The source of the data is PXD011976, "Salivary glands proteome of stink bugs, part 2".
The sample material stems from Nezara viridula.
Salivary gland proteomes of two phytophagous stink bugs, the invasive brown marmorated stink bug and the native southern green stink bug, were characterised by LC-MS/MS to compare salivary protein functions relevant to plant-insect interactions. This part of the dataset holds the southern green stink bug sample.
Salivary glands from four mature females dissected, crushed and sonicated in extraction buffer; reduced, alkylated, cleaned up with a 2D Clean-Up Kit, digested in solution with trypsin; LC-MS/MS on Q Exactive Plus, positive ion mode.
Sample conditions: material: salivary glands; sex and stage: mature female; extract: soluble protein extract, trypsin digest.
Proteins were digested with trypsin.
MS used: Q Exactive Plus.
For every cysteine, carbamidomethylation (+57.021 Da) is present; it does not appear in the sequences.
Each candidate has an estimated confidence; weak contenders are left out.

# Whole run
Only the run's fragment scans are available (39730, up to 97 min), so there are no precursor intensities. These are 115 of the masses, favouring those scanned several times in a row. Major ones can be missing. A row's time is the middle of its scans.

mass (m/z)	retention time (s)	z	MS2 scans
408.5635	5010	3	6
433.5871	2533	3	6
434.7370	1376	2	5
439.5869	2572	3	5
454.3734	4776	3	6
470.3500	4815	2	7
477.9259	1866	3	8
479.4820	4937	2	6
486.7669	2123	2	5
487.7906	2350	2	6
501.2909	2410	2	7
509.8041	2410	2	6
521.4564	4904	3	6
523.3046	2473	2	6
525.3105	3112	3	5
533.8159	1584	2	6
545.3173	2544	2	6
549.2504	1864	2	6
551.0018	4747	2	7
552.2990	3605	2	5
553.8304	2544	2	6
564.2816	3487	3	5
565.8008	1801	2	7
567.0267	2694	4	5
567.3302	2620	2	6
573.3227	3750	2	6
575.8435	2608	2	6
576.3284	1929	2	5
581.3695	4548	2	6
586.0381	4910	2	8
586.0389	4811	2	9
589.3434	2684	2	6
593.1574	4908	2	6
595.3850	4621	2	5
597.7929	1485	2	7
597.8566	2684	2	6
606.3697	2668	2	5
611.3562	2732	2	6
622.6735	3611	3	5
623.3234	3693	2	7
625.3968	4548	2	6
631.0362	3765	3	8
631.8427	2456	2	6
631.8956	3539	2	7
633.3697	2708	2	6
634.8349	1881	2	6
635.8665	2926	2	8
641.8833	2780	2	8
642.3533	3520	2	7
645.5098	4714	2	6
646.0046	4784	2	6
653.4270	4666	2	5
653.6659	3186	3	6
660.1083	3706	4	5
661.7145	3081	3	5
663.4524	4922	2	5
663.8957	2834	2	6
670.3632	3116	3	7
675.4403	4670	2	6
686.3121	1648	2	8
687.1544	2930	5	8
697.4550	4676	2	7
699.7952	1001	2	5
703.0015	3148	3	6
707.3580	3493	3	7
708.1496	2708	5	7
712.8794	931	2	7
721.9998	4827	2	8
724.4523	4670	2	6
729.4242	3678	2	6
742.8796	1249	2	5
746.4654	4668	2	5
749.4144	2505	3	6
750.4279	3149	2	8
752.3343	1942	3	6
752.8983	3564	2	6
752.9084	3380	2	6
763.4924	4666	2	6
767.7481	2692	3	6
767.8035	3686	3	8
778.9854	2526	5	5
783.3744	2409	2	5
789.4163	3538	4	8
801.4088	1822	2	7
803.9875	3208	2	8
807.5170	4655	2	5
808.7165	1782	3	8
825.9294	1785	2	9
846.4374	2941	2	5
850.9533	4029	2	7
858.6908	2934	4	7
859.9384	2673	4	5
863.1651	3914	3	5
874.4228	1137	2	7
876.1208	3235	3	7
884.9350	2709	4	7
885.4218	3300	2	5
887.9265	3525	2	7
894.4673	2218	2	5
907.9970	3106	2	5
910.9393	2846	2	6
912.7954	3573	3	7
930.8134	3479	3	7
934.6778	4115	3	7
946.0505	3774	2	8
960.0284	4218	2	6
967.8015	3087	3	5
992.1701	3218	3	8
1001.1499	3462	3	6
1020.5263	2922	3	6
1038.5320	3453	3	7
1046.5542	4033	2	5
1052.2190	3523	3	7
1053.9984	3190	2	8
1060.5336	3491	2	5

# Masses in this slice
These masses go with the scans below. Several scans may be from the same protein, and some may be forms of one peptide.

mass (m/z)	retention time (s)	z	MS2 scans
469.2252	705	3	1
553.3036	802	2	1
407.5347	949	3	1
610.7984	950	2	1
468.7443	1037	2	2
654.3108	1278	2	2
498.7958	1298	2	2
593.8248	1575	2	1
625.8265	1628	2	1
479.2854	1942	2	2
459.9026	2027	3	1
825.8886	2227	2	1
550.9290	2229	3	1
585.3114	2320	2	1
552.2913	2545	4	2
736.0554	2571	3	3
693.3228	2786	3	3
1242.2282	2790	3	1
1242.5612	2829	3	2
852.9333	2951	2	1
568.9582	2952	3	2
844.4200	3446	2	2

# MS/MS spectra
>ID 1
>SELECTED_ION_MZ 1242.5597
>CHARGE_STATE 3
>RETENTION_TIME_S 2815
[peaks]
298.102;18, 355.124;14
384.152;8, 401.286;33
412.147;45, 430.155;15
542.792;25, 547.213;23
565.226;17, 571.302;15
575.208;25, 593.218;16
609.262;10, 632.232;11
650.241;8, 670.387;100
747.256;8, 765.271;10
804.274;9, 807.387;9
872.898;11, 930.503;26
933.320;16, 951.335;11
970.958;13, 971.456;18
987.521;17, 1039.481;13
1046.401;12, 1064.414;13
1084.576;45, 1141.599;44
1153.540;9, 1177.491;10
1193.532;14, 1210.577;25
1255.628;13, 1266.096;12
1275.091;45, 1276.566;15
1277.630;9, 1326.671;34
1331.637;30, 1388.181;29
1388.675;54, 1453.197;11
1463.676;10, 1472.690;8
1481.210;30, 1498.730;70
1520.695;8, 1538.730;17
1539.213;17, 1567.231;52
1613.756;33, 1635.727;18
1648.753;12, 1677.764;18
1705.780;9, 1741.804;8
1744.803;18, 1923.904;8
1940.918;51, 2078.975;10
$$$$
Fragment assignments: 401.286 y3; 670.387 y6; 930.503 y8; 987.521 y9; 1084.576 y10; 542.792 y10 2+; 1141.599 y11; 571.302 y11 2+; 1255.628 y12; 1326.671 y13; 1498.730 y15; 1613.756 y16; 807.387 y16 2+; 1744.803 y17; 872.898 y17 2+; 1940.918 y19; 970.958 y19 2+; 1039.481 y20 2+; 1153.540 y22 2+; 1210.577 y23 2+; 1275.091 y24 2+; 1331.637 y25 2+; 1388.181 y26 2+; 1481.210 y28 2+; 1538.730 y29 2+; 1567.231 y30 2+; 1648.753 y31 2+; 1705.780 y33 2+; 430.155 b5; 593.218 b6; 650.241 b7; 765.271 b8; 951.335 b10; 1064.414 b11; 1177.491 b12; 1923.904 y19-NH3; 1266.096 y24-H2O 2+; 1472.690 y28-NH3 2+; 298.102 b3-H2O; 355.124 b4-H2O; 412.147 b5-H2O; 575.208 b6-H2O; 632.232 b7-H2O; 747.256 b8-H2O; 804.274 b9-H2O; 933.320 b10-H2O; 1046.401 b11-H2O; 565.226 a6; 971.456 y19 2+ isotope; 1388.675 y26 2+ isotope
Best match: EDAGGYGDGELIENVEHPVMN(+0.98)GDANGPGPYPGDLIR
Match probability: 99%
Close rivals: nothing close

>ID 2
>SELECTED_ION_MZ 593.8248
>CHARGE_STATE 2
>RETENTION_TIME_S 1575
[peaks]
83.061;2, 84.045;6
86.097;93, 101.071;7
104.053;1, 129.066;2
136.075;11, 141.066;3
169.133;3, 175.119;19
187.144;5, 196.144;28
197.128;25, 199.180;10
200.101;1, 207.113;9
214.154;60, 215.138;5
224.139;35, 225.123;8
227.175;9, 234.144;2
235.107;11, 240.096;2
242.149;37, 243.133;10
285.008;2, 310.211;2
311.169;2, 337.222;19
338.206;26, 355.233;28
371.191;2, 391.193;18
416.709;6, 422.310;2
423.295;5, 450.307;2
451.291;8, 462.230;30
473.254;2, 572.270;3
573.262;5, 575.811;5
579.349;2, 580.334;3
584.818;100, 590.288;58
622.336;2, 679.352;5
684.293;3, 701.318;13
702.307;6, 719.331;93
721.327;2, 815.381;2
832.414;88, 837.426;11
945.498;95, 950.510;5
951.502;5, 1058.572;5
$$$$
Fragment assignments: 175.119 y1; 391.193 y3; 462.230 y4; 590.288 y5; 719.331 y6; 832.414 y7; 416.709 y7 2+; 945.498 y8; 473.254 y8 2+; 1058.572 y9; 242.149 b2; 355.233 b3; 573.262 y5-NH3; 701.318 y6-H2O; 702.307 y6-NH3; 815.381 y7-NH3; 224.139 b2-H2O; 225.123 b2-NH3; 337.222 b3-H2O; 338.206 b3-NH3; 450.307 b4-H2O; 451.291 b4-NH3; 579.349 b5-H2O; 580.334 b5-NH3; 101.071 a1; 214.154 a2; 584.818 p-H2O 2+; 199.180 int LL-CO; 200.101 int QA; 215.138 int LE-CO; 227.175 int LL; 243.133 int LE; 371.191 int LEQ; 84.045 imm E-H2O; 86.097 imm L/I
Best match: QLLLEQASER
Match probability: 99%
Close rivals: nothing close

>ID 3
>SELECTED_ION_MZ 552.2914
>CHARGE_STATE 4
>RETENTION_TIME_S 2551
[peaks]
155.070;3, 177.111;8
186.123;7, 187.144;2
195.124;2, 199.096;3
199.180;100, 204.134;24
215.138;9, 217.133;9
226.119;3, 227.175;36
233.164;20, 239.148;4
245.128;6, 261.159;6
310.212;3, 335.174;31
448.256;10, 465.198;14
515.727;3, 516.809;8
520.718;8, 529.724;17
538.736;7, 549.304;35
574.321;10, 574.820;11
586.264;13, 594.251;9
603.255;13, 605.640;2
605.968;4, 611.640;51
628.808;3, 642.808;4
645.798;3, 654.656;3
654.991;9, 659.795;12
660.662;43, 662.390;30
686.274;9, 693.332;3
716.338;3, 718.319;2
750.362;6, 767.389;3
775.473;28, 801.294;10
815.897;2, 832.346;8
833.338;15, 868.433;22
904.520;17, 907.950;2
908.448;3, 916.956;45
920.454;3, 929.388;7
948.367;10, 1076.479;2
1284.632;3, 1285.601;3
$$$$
Fragment assignments: 204.134 y2; 335.174 y3; 448.256 y4; 549.304 y5; 662.390 y6; 775.473 y7; 904.520 y8; 516.809 y9 2+; 574.321 y10 2+; 868.433 y15 2+; 916.956 y16 2+; 611.640 y16 3+; 660.662 y17 3+; 227.175 b2; 716.338 b12 2+; 186.123 y2-H2O; 907.950 y16-H2O 2+; 908.448 y16-NH3 2+; 1285.601 b11-NH3; 642.808 b11-H2O 2+; 199.180 a2; 187.144 int IT-CO; 215.138 int IT; 217.133 int FP-CO; 233.164 int IF-CO; 245.128 int FP; 261.159 int IF; 686.274 int PSDRDD; 574.820 y10 2+ isotope
Best match: IIFPSDRDDDKELITIMGK
Match probability: 99%
Close rivals: nothing close

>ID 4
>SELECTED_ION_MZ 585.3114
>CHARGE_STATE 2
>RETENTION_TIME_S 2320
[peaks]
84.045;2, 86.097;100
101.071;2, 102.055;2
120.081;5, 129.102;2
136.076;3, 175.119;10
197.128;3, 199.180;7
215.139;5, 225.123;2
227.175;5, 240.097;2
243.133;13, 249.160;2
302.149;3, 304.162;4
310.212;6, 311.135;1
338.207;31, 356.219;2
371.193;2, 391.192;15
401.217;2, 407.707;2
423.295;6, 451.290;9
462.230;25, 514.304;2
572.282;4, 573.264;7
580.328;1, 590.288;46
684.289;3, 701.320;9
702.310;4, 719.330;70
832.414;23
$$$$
Relative to scan 2, the neutral mass is about 17.03 Da lighter. The peaks in common include scan 2's y1, y3, y4, y5, y6 and y7. Shifted by that mass: scan 2's b2 to 225.123, b3 to 338.207.
Fragment assignments: 175.119 y1; 304.162 y2; 391.192 y3; 462.230 y4; 590.288 y5; 719.330 y6; 832.414 y7; 225.123 b2; 338.207 b3; 451.290 b4; 580.328 b5; 572.282 y5-H2O; 573.264 y5-NH3; 701.320 y6-H2O; 702.310 y6-NH3; 407.707 y7-H2O 2+; 84.045 a1; 197.128 a2; 310.212 a3; 423.295 a4; 199.180 int LL-CO; 215.139 int LE-CO; 227.175 int LL; 243.133 int LE; 356.219 int LLE; 371.193 int LEQ; 86.097 imm L/I; 101.071 imm Q; 102.055 imm E
Best match: (-17.03)-QLLLEQASER
Match probability: 99%
Close rivals: nothing close

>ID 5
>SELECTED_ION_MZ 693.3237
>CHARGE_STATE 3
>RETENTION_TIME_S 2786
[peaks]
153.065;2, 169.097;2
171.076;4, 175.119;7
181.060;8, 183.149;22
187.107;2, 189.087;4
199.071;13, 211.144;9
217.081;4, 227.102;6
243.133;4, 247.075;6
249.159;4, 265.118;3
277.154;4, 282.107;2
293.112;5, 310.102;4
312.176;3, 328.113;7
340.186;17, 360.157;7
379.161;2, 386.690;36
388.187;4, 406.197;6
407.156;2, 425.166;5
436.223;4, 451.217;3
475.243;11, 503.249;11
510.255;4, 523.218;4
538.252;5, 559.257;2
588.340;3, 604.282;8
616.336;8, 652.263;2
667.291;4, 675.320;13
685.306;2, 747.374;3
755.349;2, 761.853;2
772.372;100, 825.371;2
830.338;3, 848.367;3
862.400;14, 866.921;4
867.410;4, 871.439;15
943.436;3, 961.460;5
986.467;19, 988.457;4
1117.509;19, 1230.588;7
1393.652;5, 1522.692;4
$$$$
Fragment assignments: 175.119 y1; 312.176 y2; 475.243 y3; 604.282 y4; 675.320 y5; 772.372 y6; 386.690 y6 2+; 871.439 y7; 436.223 y7 2+; 986.467 y8; 1117.509 y9; 559.257 y9 2+; 1230.588 y10; 1393.652 y11; 1522.692 y12; 761.853 y12 2+; 866.921 y14 2+; 217.081 b2; 685.306 b6; 848.367 b7; 755.349 y6-NH3; 199.071 b2-H2O; 328.113 b3-H2O; 425.166 b4-H2O; 538.252 b5-H2O; 667.291 b6-H2O; 943.436 b8-H2O; 189.087 a2; 169.097 int PA; 183.149 int PI-CO; 211.144 int PI; 227.102 int EP; 243.133 int IE; 247.075 int MD; 249.159 int YL-CO; 265.118 int EY-CO; 277.154 int YL; 293.112 int EY; 340.186 int EPI; 360.157 int LMD; 388.187 int IEY-H2O; 406.197 int IEY; 503.249 int PIEY; 523.218 int YLMD; 616.336 int PIEYL; 747.374 int PIEYLM
Best match: ESEPIEYLMDVPAEYHR
Match probability: 99%
Close rivals: nothing close

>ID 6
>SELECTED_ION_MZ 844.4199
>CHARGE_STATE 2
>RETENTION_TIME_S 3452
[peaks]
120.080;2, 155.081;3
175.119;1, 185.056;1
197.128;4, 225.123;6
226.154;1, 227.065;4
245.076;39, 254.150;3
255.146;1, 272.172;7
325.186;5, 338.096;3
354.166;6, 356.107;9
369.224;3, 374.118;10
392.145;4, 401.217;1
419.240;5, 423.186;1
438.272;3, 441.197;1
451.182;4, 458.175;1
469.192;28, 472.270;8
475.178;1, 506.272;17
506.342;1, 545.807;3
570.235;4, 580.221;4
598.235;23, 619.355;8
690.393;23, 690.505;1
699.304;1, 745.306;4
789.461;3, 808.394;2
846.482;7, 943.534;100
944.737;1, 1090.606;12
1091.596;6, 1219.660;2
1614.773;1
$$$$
Fragment assignments: 175.119 y1; 272.172 y2; 419.240 y3; 506.272 y4; 619.355 y5; 690.393 y6; 789.461 y7; 846.482 y8; 943.534 y9; 472.270 y9 2+; 1090.606 y10; 545.807 y10 2+; 225.123 b2; 354.166 b3; 469.192 b4; 598.235 b5; 745.306 b6; 255.146 y2-NH3; 451.182 b4-H2O; 580.221 b5-H2O; 197.128 a2; 441.197 a4; 155.081 int PG; 227.065 int ED-H2O; 245.076 int ED; 254.150 int PGV; 325.186 int PGVA; 356.107 int EDE-H2O; 374.118 int EDE; 392.145 int DEF; 401.217 int FPGV; 438.272 int PGVAI; 120.080 imm F
Best match: (-17.03)-QLEDEFPGVAISFPR
Match probability: 99%
Close rivals: nothing close

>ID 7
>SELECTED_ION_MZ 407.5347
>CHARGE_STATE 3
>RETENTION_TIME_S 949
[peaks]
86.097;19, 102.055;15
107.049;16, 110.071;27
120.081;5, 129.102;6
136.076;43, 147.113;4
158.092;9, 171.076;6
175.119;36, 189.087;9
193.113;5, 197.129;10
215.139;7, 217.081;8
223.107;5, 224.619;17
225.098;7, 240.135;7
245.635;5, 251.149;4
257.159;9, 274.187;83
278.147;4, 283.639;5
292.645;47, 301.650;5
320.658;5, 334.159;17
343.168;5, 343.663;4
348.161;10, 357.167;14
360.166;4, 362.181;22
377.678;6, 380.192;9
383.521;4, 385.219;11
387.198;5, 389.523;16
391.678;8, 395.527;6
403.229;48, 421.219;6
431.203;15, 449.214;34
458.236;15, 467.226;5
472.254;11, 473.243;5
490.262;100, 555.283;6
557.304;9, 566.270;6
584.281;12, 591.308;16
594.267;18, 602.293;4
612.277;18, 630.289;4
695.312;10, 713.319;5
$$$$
Fragment assignments: 175.119 y1; 274.187 y2; 403.229 y3; 490.262 y4; 245.635 y4 2+; 591.308 y5; 380.192 b3; 467.226 b4; 630.289 b5; 158.092 y1-NH3; 257.159 y2-NH3; 385.219 y3-H2O; 193.113 y3-H2O 2+; 472.254 y4-H2O; 362.181 b3-H2O; 449.214 b4-H2O; 612.277 b5-H2O; 713.319 b6-H2O; 357.167 b6-H2O 2+; 102.055 a1; 215.139 a2; 602.293 a5; 171.076 int TS-H2O; 189.087 int TS; 217.081 int SE; 225.098 int HS; 251.149 int LH; 86.097 imm L/I; 110.071 imm H; 136.076 imm Y
Best match: ELHSYTSEVR
Match probability: 99%
Close rivals: nothing close

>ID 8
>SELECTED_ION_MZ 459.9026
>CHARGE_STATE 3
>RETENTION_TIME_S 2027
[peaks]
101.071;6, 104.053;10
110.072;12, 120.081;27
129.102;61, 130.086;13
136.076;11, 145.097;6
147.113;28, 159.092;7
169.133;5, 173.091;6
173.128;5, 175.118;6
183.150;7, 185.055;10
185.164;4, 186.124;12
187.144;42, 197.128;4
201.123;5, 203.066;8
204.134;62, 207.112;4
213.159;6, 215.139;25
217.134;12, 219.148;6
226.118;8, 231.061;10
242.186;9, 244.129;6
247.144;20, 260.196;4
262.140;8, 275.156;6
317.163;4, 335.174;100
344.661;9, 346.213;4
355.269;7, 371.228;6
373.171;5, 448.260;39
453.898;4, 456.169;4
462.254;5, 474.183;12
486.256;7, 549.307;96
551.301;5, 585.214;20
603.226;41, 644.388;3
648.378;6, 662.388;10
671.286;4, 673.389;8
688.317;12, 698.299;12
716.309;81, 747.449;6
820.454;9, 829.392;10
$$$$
Compared with scan 3, this peptide measures about 828.45 Da lighter. Recurring here: that scan's y2, y3, y4, y5 and y6.
Fragment assignments: 147.113 y1; 204.134 y2; 335.174 y3; 448.260 y4; 549.307 y5; 275.156 y5 2+; 662.388 y6; 231.061 b2; 474.183 b4; 603.226 b5; 716.309 b6; 829.392 b7; 129.102 y1-H2O; 130.086 y1-NH3; 186.124 y2-H2O; 317.163 y3-H2O; 456.169 b4-H2O; 585.214 b5-H2O; 698.299 b6-H2O; 203.066 a2; 688.317 a6; 453.898 p-H2O 3+; 187.144 int IT-CO; 197.128 int IT-H2O; 215.139 int IT; 244.129 int DK; 371.228 int KEL; 373.171 int DKE; 486.256 int DKEL; 104.053 imm M
Best match: DDDKELITIMGK
Match probability: 99%
Close rivals: nothing close

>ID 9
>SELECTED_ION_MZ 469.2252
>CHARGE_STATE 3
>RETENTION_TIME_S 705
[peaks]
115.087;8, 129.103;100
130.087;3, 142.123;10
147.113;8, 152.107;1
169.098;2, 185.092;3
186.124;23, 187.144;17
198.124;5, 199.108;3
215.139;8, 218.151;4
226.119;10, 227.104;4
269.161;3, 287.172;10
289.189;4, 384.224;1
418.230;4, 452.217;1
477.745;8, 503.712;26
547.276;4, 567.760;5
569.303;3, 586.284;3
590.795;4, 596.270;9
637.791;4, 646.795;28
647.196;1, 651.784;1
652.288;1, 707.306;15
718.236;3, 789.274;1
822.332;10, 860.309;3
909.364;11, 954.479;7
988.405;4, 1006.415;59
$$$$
Fragment assignments: 147.113 y1; 218.151 y2; 289.189 y3; 418.230 y4; 547.276 y5; 707.306 y6; 822.332 y7; 909.364 y8; 1006.415 y9; 503.712 y9 2+; 567.760 y10 2+; 596.270 y11 2+; 646.795 y12 2+; 215.139 b2; 129.103 y1-H2O; 130.087 y1-NH3; 988.405 y9-H2O; 637.791 y12-H2O 2+; 187.144 a2; 185.092 int PS; 186.124 int GK; 269.161 int TGK-H2O; 287.172 int TGK; 384.224 int TGKP; 718.236 int PSN(+0.98)CEE
Best match: ITGKPSN(+0.98)CEEAAK
Match probability: 99%
Close rivals: nothing close

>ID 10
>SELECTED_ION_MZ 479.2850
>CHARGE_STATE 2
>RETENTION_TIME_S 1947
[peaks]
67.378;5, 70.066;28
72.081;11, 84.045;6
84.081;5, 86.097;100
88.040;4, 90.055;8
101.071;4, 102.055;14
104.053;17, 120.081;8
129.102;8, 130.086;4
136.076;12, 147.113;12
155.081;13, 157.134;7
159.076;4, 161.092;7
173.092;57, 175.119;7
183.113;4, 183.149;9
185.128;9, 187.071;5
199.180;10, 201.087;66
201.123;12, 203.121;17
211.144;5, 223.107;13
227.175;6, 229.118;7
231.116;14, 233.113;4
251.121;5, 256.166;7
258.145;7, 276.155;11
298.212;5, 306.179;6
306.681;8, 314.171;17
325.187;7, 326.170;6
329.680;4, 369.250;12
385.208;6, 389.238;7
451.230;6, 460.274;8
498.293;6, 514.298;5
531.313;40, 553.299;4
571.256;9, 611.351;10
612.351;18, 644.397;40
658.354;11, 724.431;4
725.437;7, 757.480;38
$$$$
Fragment assignments: 147.113 y1; 276.155 y2; 389.238 y3; 460.274 y4; 531.313 y5; 644.397 y6; 757.480 y7; 201.087 b2; 314.171 b3; 498.293 b5; 129.102 y1-H2O; 130.086 y1-NH3; 258.145 y2-H2O; 173.092 a2; 157.134 int LA-CO; 185.128 int LA; 199.180 int LL-CO; 227.175 int LL; 256.166 int LAA; 298.212 int LLA; 369.250 int LLAA; 385.208 int AAIE; 84.045 imm E-H2O; 84.081 imm K-NH3; 86.097 imm L/I; 102.055 imm E
Best match: AELLAAIEK
Match probability: 99%
Close rivals: nothing close

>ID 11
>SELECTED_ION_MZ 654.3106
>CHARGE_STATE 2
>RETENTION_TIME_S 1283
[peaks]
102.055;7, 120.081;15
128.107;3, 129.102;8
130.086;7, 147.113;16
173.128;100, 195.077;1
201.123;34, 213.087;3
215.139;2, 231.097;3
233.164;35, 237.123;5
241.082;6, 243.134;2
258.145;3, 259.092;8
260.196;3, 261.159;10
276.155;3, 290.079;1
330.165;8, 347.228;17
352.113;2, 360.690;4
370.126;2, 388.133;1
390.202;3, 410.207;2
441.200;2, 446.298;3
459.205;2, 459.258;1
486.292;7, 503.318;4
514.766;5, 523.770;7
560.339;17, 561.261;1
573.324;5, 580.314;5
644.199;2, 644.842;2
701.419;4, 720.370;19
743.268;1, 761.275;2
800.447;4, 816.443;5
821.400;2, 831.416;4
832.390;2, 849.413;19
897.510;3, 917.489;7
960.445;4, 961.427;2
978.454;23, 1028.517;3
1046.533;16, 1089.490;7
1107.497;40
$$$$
Fragment assignments: 147.113 y1; 260.196 y2; 347.228 y3; 446.298 y4; 503.318 y5; 560.339 y6; 720.370 y7; 360.690 y7 2+; 849.413 y8; 978.454 y9; 1107.497 y10; 201.123 b2; 330.165 b3; 459.205 b4; 129.102 y1-H2O; 130.086 y1-NH3; 486.292 y5-NH3; 832.390 y8-NH3; 960.445 y9-H2O; 961.427 y9-NH3; 1089.490 y10-H2O; 441.200 b4-H2O; 173.128 a2; 215.139 int IE-CO; 231.097 int EE-CO; 241.082 int EE-H2O; 243.134 int IE; 259.092 int EE; 290.079 int EC; 370.126 int EEE-H2O; 388.133 int EEE; 102.055 imm E
Best match: SIEEECGGVSIK
Match probability: 99%
Close rivals: nothing close

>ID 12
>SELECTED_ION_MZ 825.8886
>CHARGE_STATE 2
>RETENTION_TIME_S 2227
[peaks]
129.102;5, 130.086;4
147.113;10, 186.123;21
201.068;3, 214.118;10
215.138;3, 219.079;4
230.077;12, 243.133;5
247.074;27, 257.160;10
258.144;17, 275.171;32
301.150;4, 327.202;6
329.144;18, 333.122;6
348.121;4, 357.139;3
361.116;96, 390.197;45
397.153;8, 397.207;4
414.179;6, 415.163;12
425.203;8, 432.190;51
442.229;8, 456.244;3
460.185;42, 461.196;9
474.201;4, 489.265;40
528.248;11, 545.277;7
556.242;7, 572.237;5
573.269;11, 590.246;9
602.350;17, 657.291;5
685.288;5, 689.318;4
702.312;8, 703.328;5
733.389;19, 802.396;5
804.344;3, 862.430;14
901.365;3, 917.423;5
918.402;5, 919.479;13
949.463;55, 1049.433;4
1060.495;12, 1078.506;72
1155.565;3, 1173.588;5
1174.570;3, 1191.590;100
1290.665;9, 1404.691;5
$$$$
Fragment assignments: 147.113 y1; 275.171 y2; 390.197 y3; 489.265 y4; 602.350 y5; 733.389 y6; 862.430 y7; 949.463 y8; 1078.506 y9; 1191.590 y10; 1290.665 y11; 1404.691 y12; 247.074 b2; 361.116 b3; 460.185 b4; 573.269 b5; 702.312 b6; 1049.433 b9; 129.102 y1-H2O; 130.086 y1-NH3; 257.160 y2-H2O; 258.144 y2-NH3; 1060.495 y9-H2O; 1173.588 y10-H2O; 1174.570 y10-NH3; 556.242 b5-NH3; 685.288 b6-NH3; 901.365 b8-NH3; 219.079 a2; 333.122 a3; 432.190 a4; 545.277 a5; 186.123 int NV-CO; 214.118 int NV; 215.138 int LE-CO; 230.077 int DN; 243.133 int LE; 327.202 int NVL; 329.144 int DNV; 348.121 int SEM; 442.229 int DNVL; 456.244 int NVLE
Best match: MDNVLESEMIVDQK
Match probability: 99%
Close rivals: nothing close

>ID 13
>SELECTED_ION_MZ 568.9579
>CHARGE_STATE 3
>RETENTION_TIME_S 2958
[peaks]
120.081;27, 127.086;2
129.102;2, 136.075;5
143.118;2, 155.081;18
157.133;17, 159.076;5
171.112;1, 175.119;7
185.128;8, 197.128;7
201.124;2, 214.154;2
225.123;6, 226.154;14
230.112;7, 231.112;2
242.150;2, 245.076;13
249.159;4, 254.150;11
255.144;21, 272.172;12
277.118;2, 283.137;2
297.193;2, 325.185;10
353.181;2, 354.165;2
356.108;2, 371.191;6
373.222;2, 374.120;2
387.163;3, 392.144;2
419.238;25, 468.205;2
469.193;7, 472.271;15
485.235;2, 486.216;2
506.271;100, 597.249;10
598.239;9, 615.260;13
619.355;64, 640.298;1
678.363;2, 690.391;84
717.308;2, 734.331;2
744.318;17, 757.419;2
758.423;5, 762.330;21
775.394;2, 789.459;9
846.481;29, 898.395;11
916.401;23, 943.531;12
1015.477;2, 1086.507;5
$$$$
Compared with scan 6, this peptide measures about 17.03 Da heavier. Recurring here: scan 6's y3, y4, y5, y6, y7, y8, y9 and y9 2+. Moved by the same mass: scan 6's b2 to 242.150, b3 to 371.191, b4 to 486.216, b5 to 615.260, b6 to 762.330.
Fragment assignments: 175.119 y1; 272.172 y2; 419.238 y3; 506.271 y4; 619.355 y5; 690.391 y6; 789.459 y7; 846.481 y8; 943.531 y9; 472.271 y9 2+; 242.150 b2; 371.191 b3; 486.216 b4; 615.260 b5; 762.330 b6; 916.401 b8; 1015.477 b9; 1086.507 b10; 255.144 y2-NH3; 225.123 b2-NH3; 353.181 b3-H2O; 354.165 b3-NH3; 468.205 b4-H2O; 469.193 b4-NH3; 597.249 b5-H2O; 598.239 b5-NH3; 744.318 b6-H2O; 898.395 b8-H2O; 214.154 a2; 734.331 a6; 127.086 int PG-CO; 143.118 int VA-CO; 155.081 int PG; 157.133 int AI-CO; 171.112 int VA; 185.128 int AI; 201.124 int IS; 245.076 int ED; 254.150 int PGV; 277.118 int EF; 325.185 int PGVA; 356.108 int EDE-H2O; 374.120 int EDE; 392.144 int DEF; 120.081 imm F
Best match: QLEDEFPGVAISFPR
Match probability: 99%
Close rivals: nothing close

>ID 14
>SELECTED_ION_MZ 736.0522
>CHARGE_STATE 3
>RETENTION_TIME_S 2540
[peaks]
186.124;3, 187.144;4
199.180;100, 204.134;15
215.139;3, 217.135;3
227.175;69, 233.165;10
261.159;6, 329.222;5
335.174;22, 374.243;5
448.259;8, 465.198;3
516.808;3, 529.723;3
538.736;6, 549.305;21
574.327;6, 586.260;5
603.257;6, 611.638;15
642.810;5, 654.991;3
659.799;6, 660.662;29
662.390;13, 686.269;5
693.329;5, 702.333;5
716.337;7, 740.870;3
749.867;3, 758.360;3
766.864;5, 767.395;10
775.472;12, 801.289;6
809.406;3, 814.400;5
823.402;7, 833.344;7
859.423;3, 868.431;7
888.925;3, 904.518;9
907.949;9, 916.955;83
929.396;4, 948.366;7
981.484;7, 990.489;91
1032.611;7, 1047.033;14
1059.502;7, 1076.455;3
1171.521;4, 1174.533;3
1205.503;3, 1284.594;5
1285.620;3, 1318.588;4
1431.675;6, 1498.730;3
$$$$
The same neutral mass as scan 3, at another charge and at about the same time. Recurring here: that scan's y7, y8, y9 2+, y10 2+, y15 2+, y16 2+, y16 3+ and y17 3+.
Fragment assignments: 204.134 y2; 335.174 y3; 448.259 y4; 549.305 y5; 662.390 y6; 775.472 y7; 904.518 y8; 1032.611 y9; 516.808 y9 2+; 574.327 y10 2+; 767.395 y13 2+; 868.431 y15 2+; 916.955 y16 2+; 611.638 y16 3+; 990.489 y17 2+; 660.662 y17 3+; 1047.033 y18 2+; 227.175 b2; 374.243 b3; 1059.502 b9; 1174.533 b10; 1431.675 b12; 716.337 b12 2+; 186.124 y2-H2O; 859.423 y15-H2O 2+; 907.949 y16-H2O 2+; 981.484 y17-H2O 2+; 642.810 b11-H2O 2+; 199.180 a2; 187.144 int IT-CO; 215.139 int IT; 233.165 int IF-CO; 261.159 int IF; 686.269 int PSDRDD
Best match: IIFPSDRDDDKELITIMGK
Match probability: 99%
Close rivals: nothing close

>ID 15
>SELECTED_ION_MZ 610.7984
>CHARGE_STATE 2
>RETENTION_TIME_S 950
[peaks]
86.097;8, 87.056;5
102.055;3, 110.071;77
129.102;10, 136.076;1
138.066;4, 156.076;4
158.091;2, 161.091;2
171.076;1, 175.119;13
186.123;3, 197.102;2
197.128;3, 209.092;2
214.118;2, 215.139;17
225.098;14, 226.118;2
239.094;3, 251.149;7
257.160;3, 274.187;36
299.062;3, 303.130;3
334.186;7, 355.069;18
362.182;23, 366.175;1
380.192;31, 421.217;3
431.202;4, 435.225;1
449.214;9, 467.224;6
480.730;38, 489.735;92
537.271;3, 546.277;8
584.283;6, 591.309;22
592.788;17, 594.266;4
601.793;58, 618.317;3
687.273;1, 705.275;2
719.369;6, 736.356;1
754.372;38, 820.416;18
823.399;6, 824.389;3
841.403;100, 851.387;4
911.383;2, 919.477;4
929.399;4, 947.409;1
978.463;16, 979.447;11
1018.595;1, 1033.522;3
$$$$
Same neutral mass as scan 7, at another charge and at about the same time. Shared peaks include that scan's b3, b4, y1, y2 and y5.
Fragment assignments: 175.119 y1; 274.187 y2; 591.309 y5; 754.372 y6; 841.403 y7; 978.463 y8; 489.735 y8 2+; 546.277 y9 2+; 380.192 b3; 467.224 b4; 366.175 b6 2+; 947.409 b8; 158.091 y1-NH3; 257.160 y2-NH3; 736.356 y6-H2O; 823.399 y7-H2O; 480.730 y8-H2O 2+; 537.271 y9-H2O 2+; 362.182 b3-H2O; 449.214 b4-H2O; 929.399 b8-H2O; 102.055 a1; 215.139 a2; 601.793 p-H2O 2+; 197.102 int HS-CO; 225.098 int HS; 251.149 int LH; 86.097 imm L/I; 110.071 imm H; 136.076 imm Y
Best match: ELHSYTSEVR
Match probability: 99%
Close rivals: nothing close

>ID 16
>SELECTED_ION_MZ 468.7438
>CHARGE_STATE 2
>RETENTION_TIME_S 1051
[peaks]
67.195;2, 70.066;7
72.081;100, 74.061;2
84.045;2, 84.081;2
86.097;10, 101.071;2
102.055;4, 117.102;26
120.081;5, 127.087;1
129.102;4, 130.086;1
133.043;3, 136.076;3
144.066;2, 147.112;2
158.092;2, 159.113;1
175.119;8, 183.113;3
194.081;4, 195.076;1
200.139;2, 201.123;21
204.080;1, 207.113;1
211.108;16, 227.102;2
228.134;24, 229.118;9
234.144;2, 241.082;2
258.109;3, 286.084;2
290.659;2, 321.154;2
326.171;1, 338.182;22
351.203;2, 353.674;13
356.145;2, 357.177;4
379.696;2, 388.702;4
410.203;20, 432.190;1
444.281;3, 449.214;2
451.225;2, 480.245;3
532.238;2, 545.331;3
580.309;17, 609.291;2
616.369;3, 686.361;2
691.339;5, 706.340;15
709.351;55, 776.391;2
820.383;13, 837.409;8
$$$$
Fragment assignments: 175.119 y1; 338.182 y2; 580.309 y4; 290.659 y4 2+; 709.351 y5; 837.409 y6; 228.134 b2; 357.177 b3; 158.092 y1-NH3; 321.154 y2-NH3; 449.214 y3-H2O; 691.339 y5-H2O; 820.383 y6-NH3; 410.203 y6-H2O 2+; 211.108 b2-NH3; 200.139 a2; 258.109 int QE; 72.081 imm V; 84.045 imm E-H2O; 86.097 imm L/I; 101.071 imm Q; 102.055 imm E; 136.076 imm Y
Best match: VQEIEYR
Match probability: 99%
Close rivals: nothing close
Likely interfering peptide: VEPEEGFK [z=2] - 147.112 y1; 229.118 b2; 326.171 b3; 351.203 y3; 480.245 y4; 609.291 y5; 706.340 y6

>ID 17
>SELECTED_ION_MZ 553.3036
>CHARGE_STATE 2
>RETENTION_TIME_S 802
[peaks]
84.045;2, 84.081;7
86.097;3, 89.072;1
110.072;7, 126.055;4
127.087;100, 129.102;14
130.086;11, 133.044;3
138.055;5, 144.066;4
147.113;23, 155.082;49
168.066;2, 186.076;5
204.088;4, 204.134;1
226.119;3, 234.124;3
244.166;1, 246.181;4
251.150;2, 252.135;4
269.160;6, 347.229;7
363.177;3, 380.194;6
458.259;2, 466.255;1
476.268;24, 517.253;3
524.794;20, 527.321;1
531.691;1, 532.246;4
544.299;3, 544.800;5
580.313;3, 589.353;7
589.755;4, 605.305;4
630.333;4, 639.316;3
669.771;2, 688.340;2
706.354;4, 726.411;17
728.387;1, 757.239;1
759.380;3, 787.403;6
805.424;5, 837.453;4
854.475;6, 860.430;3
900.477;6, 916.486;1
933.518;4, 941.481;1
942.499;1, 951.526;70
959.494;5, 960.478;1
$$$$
Fragment assignments: 147.113 y1; 246.181 y2; 347.229 y3; 476.268 y4; 589.353 y5; 726.411 y6; 854.475 y7; 951.526 y8; 524.794 y9 2+; 155.082 b2; 252.135 b3; 380.194 b4; 517.253 b5; 630.333 b6; 759.380 b7; 860.430 b8; 959.494 b9; 129.102 y1-H2O; 130.086 y1-NH3; 458.259 y4-H2O; 837.453 y7-NH3; 933.518 y8-H2O; 234.124 b3-H2O; 941.481 b9-H2O; 127.087 a2; 544.299 p-H2O 2+; 226.119 int PQ; 251.150 int HI; 363.177 int PQH; 605.305 int PQHIE; 706.354 int PQHIET; 84.045 imm E-H2O; 84.081 imm K-NH3; 86.097 imm L/I; 110.072 imm H
Best match: GPPQHIETVK
Match probability: 99%
Close rivals: nothing close

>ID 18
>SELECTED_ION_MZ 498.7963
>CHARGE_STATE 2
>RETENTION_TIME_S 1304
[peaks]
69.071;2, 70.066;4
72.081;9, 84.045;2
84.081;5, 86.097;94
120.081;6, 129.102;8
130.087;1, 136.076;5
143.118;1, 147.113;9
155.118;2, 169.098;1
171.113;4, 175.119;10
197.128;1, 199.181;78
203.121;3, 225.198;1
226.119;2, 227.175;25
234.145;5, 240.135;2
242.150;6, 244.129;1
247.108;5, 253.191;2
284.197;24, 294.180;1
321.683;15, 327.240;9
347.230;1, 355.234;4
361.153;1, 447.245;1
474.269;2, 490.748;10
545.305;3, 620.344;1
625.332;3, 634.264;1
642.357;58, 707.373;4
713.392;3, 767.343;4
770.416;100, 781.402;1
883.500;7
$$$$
Fragment assignments: 175.119 y1; 474.269 y4; 545.305 y5; 642.357 y6; 321.683 y6 2+; 713.392 y7; 770.416 y8; 883.500 y9; 227.175 b2; 284.197 b3; 355.234 b4; 625.332 y6-NH3; 199.181 a2; 327.240 a4; 143.118 int IG-CO; 169.098 int AP; 171.113 int IG; 226.119 int GAP; 240.135 int APA; 242.150 int IGA; 70.066 imm P; 72.081 imm V; 84.045 imm E-H2O; 86.097 imm L/I
Best match: IIGAPAAVER
Match probability: 99%
Close rivals: nothing close

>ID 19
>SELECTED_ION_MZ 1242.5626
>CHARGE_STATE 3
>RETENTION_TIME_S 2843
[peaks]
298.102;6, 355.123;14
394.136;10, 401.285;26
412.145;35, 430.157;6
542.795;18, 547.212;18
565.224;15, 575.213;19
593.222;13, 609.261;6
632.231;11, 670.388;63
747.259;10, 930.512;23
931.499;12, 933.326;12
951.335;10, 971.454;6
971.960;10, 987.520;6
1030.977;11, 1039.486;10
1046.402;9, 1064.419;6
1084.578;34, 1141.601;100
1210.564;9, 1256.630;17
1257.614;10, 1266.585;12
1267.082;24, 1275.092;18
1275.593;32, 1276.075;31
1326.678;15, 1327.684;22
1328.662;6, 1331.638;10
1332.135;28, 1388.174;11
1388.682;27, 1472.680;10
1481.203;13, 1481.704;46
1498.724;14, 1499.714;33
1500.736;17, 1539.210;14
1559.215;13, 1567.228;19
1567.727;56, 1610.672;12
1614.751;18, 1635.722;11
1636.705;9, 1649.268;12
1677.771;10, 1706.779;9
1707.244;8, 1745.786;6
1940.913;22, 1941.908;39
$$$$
The same precursor as scan 1 and at about the same time. A modification may sit on another residue here, which would move the fragments between the two sites. The peaks in common include scan 1's y19, y20 2+, y23 2+, y24 2+, y25 2+, y26 2+, y28 2+ and y30 2+.
Fragment assignments: 401.285 y3; 670.388 y6; 930.512 y8; 987.520 y9; 1084.578 y10; 542.795 y10 2+; 1141.601 y11; 1256.630 y12; 1499.714 y15; 1940.913 y19; 1039.486 y20 2+; 1210.564 y23 2+; 1275.092 y24 2+; 1331.638 y25 2+; 1388.174 y26 2+; 1481.203 y28 2+; 1567.228 y30 2+; 430.157 b5; 593.222 b6; 951.335 b10; 1064.419 b11; 1481.704 y15-H2O; 1030.977 y20-NH3 2+; 1266.585 y24-NH3 2+; 1472.680 y28-NH3 2+; 298.102 b3-H2O; 355.123 b4-H2O; 412.145 b5-H2O; 575.213 b6-H2O; 632.231 b7-H2O; 747.259 b8-H2O; 933.326 b10-H2O; 1046.402 b11-H2O; 565.224 a6; 1267.082 y24-NH3 2+ isotope; 1275.593 y24 2+ isotope; 1332.135 y25 2+ isotope; 1388.682 y26 2+ isotope; 1567.727 y30 2+ isotope; 1941.908 y19 isotope
Best match: EDAGGYGDGELIENVEHPVMNGDAN(+0.98)GPGPYPGDLIR
Match probability: 95%
Close rivals: nothing close

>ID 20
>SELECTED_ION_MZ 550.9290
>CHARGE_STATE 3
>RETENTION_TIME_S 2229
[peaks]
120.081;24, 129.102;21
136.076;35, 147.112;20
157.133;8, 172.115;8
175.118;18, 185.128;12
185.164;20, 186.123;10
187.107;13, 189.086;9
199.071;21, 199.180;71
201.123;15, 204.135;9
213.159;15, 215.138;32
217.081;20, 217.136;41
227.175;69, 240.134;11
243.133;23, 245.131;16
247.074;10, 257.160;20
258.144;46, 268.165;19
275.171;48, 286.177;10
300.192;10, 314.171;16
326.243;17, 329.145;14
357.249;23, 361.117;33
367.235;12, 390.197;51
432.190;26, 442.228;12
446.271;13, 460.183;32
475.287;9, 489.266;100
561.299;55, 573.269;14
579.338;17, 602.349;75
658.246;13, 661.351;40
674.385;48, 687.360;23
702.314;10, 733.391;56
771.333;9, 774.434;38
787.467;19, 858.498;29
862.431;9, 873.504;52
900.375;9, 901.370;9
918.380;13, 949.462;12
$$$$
The same neutral mass as scan 12, at another charge and at about the same time. The peaks in common include scan 12's y1, y2, y3, y4, y5, y6, y7 and y8.
Fragment assignments: 147.112 y1; 275.171 y2; 390.197 y3; 489.266 y4; 602.349 y5; 733.391 y6; 862.431 y7; 949.462 y8; 247.074 b2; 361.117 b3; 460.183 b4; 573.269 b5; 702.314 b6; 918.380 b8; 129.102 y1-H2O; 257.160 y2-H2O; 258.144 y2-NH3; 771.333 b7-H2O; 900.375 b8-H2O; 432.190 a4; 329.145 int DNV; 442.228 int DNVL
Best match: MDNVLESEMIVDQK
Match probability: 99%
Close rivals: nothing close

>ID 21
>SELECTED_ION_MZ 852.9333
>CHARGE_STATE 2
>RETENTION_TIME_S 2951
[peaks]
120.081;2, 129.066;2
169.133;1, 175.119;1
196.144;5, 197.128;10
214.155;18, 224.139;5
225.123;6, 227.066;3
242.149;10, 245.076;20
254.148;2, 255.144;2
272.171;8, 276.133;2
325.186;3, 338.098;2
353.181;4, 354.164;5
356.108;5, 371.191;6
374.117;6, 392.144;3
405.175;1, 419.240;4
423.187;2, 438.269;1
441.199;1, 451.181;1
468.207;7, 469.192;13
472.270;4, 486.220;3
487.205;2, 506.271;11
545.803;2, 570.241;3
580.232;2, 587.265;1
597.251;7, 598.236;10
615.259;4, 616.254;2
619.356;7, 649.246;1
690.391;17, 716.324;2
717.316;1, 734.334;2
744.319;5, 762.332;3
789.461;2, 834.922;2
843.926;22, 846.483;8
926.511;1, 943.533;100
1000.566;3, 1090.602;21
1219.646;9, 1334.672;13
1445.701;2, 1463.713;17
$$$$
Same neutral mass as scan 13, at another charge and at about the same time. Recurring here: that scan's y3, y4, y5, y6, y7, y8, y9 and y9 2+.
Fragment assignments: 175.119 y1; 272.171 y2; 419.240 y3; 506.271 y4; 619.356 y5; 690.391 y6; 789.461 y7; 846.483 y8; 943.533 y9; 472.270 y9 2+; 1090.602 y10; 545.803 y10 2+; 1219.646 y11; 1334.672 y12; 1463.713 y13; 242.149 b2; 371.191 b3; 486.220 b4; 615.259 b5; 762.332 b6; 255.144 y2-NH3; 926.511 y9-NH3; 1445.701 y13-H2O; 224.139 b2-H2O; 225.123 b2-NH3; 353.181 b3-H2O; 354.164 b3-NH3; 468.207 b4-H2O; 469.192 b4-NH3; 597.251 b5-H2O; 598.236 b5-NH3; 744.319 b6-H2O; 214.155 a2; 587.265 a5; 734.334 a6; 843.926 p-H2O 2+; 227.066 int ED-H2O; 245.076 int ED; 254.148 int PGV; 325.186 int PGVA; 356.108 int EDE-H2O; 374.117 int EDE; 392.144 int DEF; 438.269 int PGVAI; 487.205 int LEDE; 120.081 imm F
Best match: QLEDEFPGVAISFPR
Match probability: 99%
Close rivals: nothing close

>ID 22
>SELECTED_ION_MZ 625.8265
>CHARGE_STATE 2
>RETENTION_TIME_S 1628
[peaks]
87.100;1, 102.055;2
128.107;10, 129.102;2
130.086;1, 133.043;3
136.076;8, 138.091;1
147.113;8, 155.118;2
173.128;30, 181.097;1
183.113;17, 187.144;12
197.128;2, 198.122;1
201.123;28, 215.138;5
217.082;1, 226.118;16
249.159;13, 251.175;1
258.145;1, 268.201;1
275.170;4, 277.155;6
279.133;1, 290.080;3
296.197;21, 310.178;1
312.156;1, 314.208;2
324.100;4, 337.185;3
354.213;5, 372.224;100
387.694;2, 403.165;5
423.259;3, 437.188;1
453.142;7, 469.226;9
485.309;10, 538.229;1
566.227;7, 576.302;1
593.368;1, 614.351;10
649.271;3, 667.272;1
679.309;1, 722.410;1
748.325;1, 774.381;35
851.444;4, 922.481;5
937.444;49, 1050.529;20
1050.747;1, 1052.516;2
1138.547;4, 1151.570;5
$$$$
Fragment assignments: 147.113 y1; 275.170 y2; 372.224 y3; 485.309 y4; 614.351 y5; 774.381 y6; 387.694 y6 2+; 937.444 y7; 469.226 y7 2+; 1050.529 y8; 1151.570 y9; 201.123 b2; 314.208 b3; 129.102 y1-H2O; 130.086 y1-NH3; 258.145 y2-NH3; 354.213 y3-H2O; 183.113 b2-H2O; 296.197 b3-H2O; 173.128 a2; 187.144 int TI-CO; 197.128 int TI-H2O; 198.122 int PQ-CO; 215.138 int TI; 226.118 int PQ; 249.159 int IY-CO; 277.155 int IY; 290.080 int CE; 324.100 int YC; 403.165 int CEI; 437.188 int IYC; 453.142 int YCE; 538.229 int TIYC; 566.227 int IYCE; 102.055 imm E; 133.043 imm C(cam); 136.076 imm Y
Best match: VTIYCEIPQK
Match probability: 99%
Close rivals: nothing close

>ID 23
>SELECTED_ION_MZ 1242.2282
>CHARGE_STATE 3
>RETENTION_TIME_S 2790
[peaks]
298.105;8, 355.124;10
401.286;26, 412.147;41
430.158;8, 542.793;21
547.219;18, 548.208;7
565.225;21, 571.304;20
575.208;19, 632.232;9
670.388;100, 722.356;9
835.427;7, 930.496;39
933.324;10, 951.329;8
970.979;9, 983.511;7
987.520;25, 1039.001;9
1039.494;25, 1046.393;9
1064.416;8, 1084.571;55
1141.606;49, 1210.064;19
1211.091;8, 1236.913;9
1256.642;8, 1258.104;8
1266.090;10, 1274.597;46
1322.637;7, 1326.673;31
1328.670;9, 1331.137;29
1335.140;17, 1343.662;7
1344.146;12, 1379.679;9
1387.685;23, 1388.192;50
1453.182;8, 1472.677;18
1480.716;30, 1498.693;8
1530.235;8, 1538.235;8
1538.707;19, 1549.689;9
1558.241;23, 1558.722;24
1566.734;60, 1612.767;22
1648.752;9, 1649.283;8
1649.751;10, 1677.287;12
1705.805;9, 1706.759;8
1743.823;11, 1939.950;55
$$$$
Against scan 1, the neutral mass is about 0.99 Da lighter. Shared peaks include that scan's y6, y8, y9, y10, y10 2+, y11, y11 2+ and y13. Shifted by that mass, divided by the ion's charge: scan 1's y16 to 1612.767, y17 to 1743.823, y19 to 1939.950, y20 2+ to 1039.001, y23 2+ to 1210.064.
Fragment assignments: 401.286 y3; 670.388 y6; 930.496 y8; 987.520 y9; 1084.571 y10; 542.793 y10 2+; 1141.606 y11; 571.304 y11 2+; 1326.673 y13; 1612.767 y16; 1743.823 y17; 1939.950 y19; 1039.001 y20 2+; 1210.064 y23 2+; 1274.597 y24 2+; 1331.137 y25 2+; 1387.685 y26 2+; 1480.716 y28 2+; 1538.235 y29 2+; 1566.734 y30 2+; 430.158 b5; 951.329 b10; 1064.416 b11; 1266.090 y24-NH3 2+; 1322.637 y25-NH3 2+; 1558.241 y30-NH3 2+; 298.105 b3-H2O; 355.124 b4-H2O; 412.147 b5-H2O; 575.208 b6-H2O; 632.232 b7-H2O; 933.324 b10-H2O; 1046.393 b11-H2O; 1388.192 y26 2+ isotope
Best match: EDAGGYGDGELIENVEHPVMNGDANGPGPYPGDLIR
Match probability: 99%
Close rivals: nothing close

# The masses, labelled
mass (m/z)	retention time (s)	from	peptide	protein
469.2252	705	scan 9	ITGKPSN(+0.98)CEEAAK	K Homology domain-containing protein (A0A9P0H3T1)
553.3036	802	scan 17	GPPQHIETVK	K Homology domain-containing protein (A0A9P0H3T1)
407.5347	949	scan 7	ELHSYTSEVR	K Homology domain-containing protein (A0A9P0H3T1)
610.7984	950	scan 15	ELHSYTSEVR	K Homology domain-containing protein (A0A9P0H3T1)
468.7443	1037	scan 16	VQEIEYR	K Homology domain-containing protein (A0A9P0H3T1)
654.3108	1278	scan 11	SIEEECGGVSIK	K Homology domain-containing protein (A0A9P0H3T1)
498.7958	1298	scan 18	IIGAPAAVER	K Homology domain-containing protein (A0A9P0H3T1)
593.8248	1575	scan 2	QLLLEQASER	K Homology domain-containing protein (A0A9P0H3T1)
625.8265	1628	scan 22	VTIYCEIPQK	K Homology domain-containing protein (A0A9P0H3T1)
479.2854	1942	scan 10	AELLAAIEK	K Homology domain-containing protein (A0A9P0H3T1)
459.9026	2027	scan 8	DDDKELITIMGK	K Homology domain-containing protein (A0A9P0H3T1)
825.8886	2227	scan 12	MDNVLESEMIVDQK	K Homology domain-containing protein (A0A9P0H3T1)
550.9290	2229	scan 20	MDNVLESEMIVDQK	K Homology domain-containing protein (A0A9P0H3T1)
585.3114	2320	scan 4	(-17.03)-QLLLEQASER	K Homology domain-containing protein (A0A9P0H3T1)
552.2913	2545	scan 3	IIFPSDRDDDKELITIMGK	K Homology domain-containing protein (A0A9P0H3T1)
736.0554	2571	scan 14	IIFPSDRDDDKELITIMGK	K Homology domain-containing protein (A0A9P0H3T1)
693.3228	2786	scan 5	ESEPIEYLMDVPAEYHR	K Homology domain-containing protein (A0A9P0H3T1)
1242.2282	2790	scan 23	EDAGGYGDGELIENVEHPVMNGDANGPGPYPGDLIR	K Homology domain-containing protein (A0A9P0H3T1)
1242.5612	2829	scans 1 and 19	EDAGGYGDGELIENVEHPVMN(+0.98)GDANGPGPYPGDLIR	K Homology domain-containing protein (A0A9P0H3T1)
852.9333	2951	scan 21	QLEDEFPGVAISFPR	K Homology domain-containing protein (A0A9P0H3T1)
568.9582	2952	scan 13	QLEDEFPGVAISFPR	K Homology domain-containing protein (A0A9P0H3T1)
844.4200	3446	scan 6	(-17.03)-QLEDEFPGVAISFPR	K Homology domain-containing protein (A0A9P0H3T1)

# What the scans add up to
- Scans 1, 2, 3, 4, 5, 6, 7, 8, 9, 10, 11, 12, 13, 14, 15, 16, 17, 18, 19, 20, 21, 22 and 23: 15 peptides of K Homology domain-containing protein (NEZAVI_LOCUS5212, A0A9P0H3T1). These scans cover residues 648-659, 684-703, 731-749, 758-780, 795-809, 821-830, 844-853, 866-872, 886-934, 938-954 and 989-998 of its 1236 residues.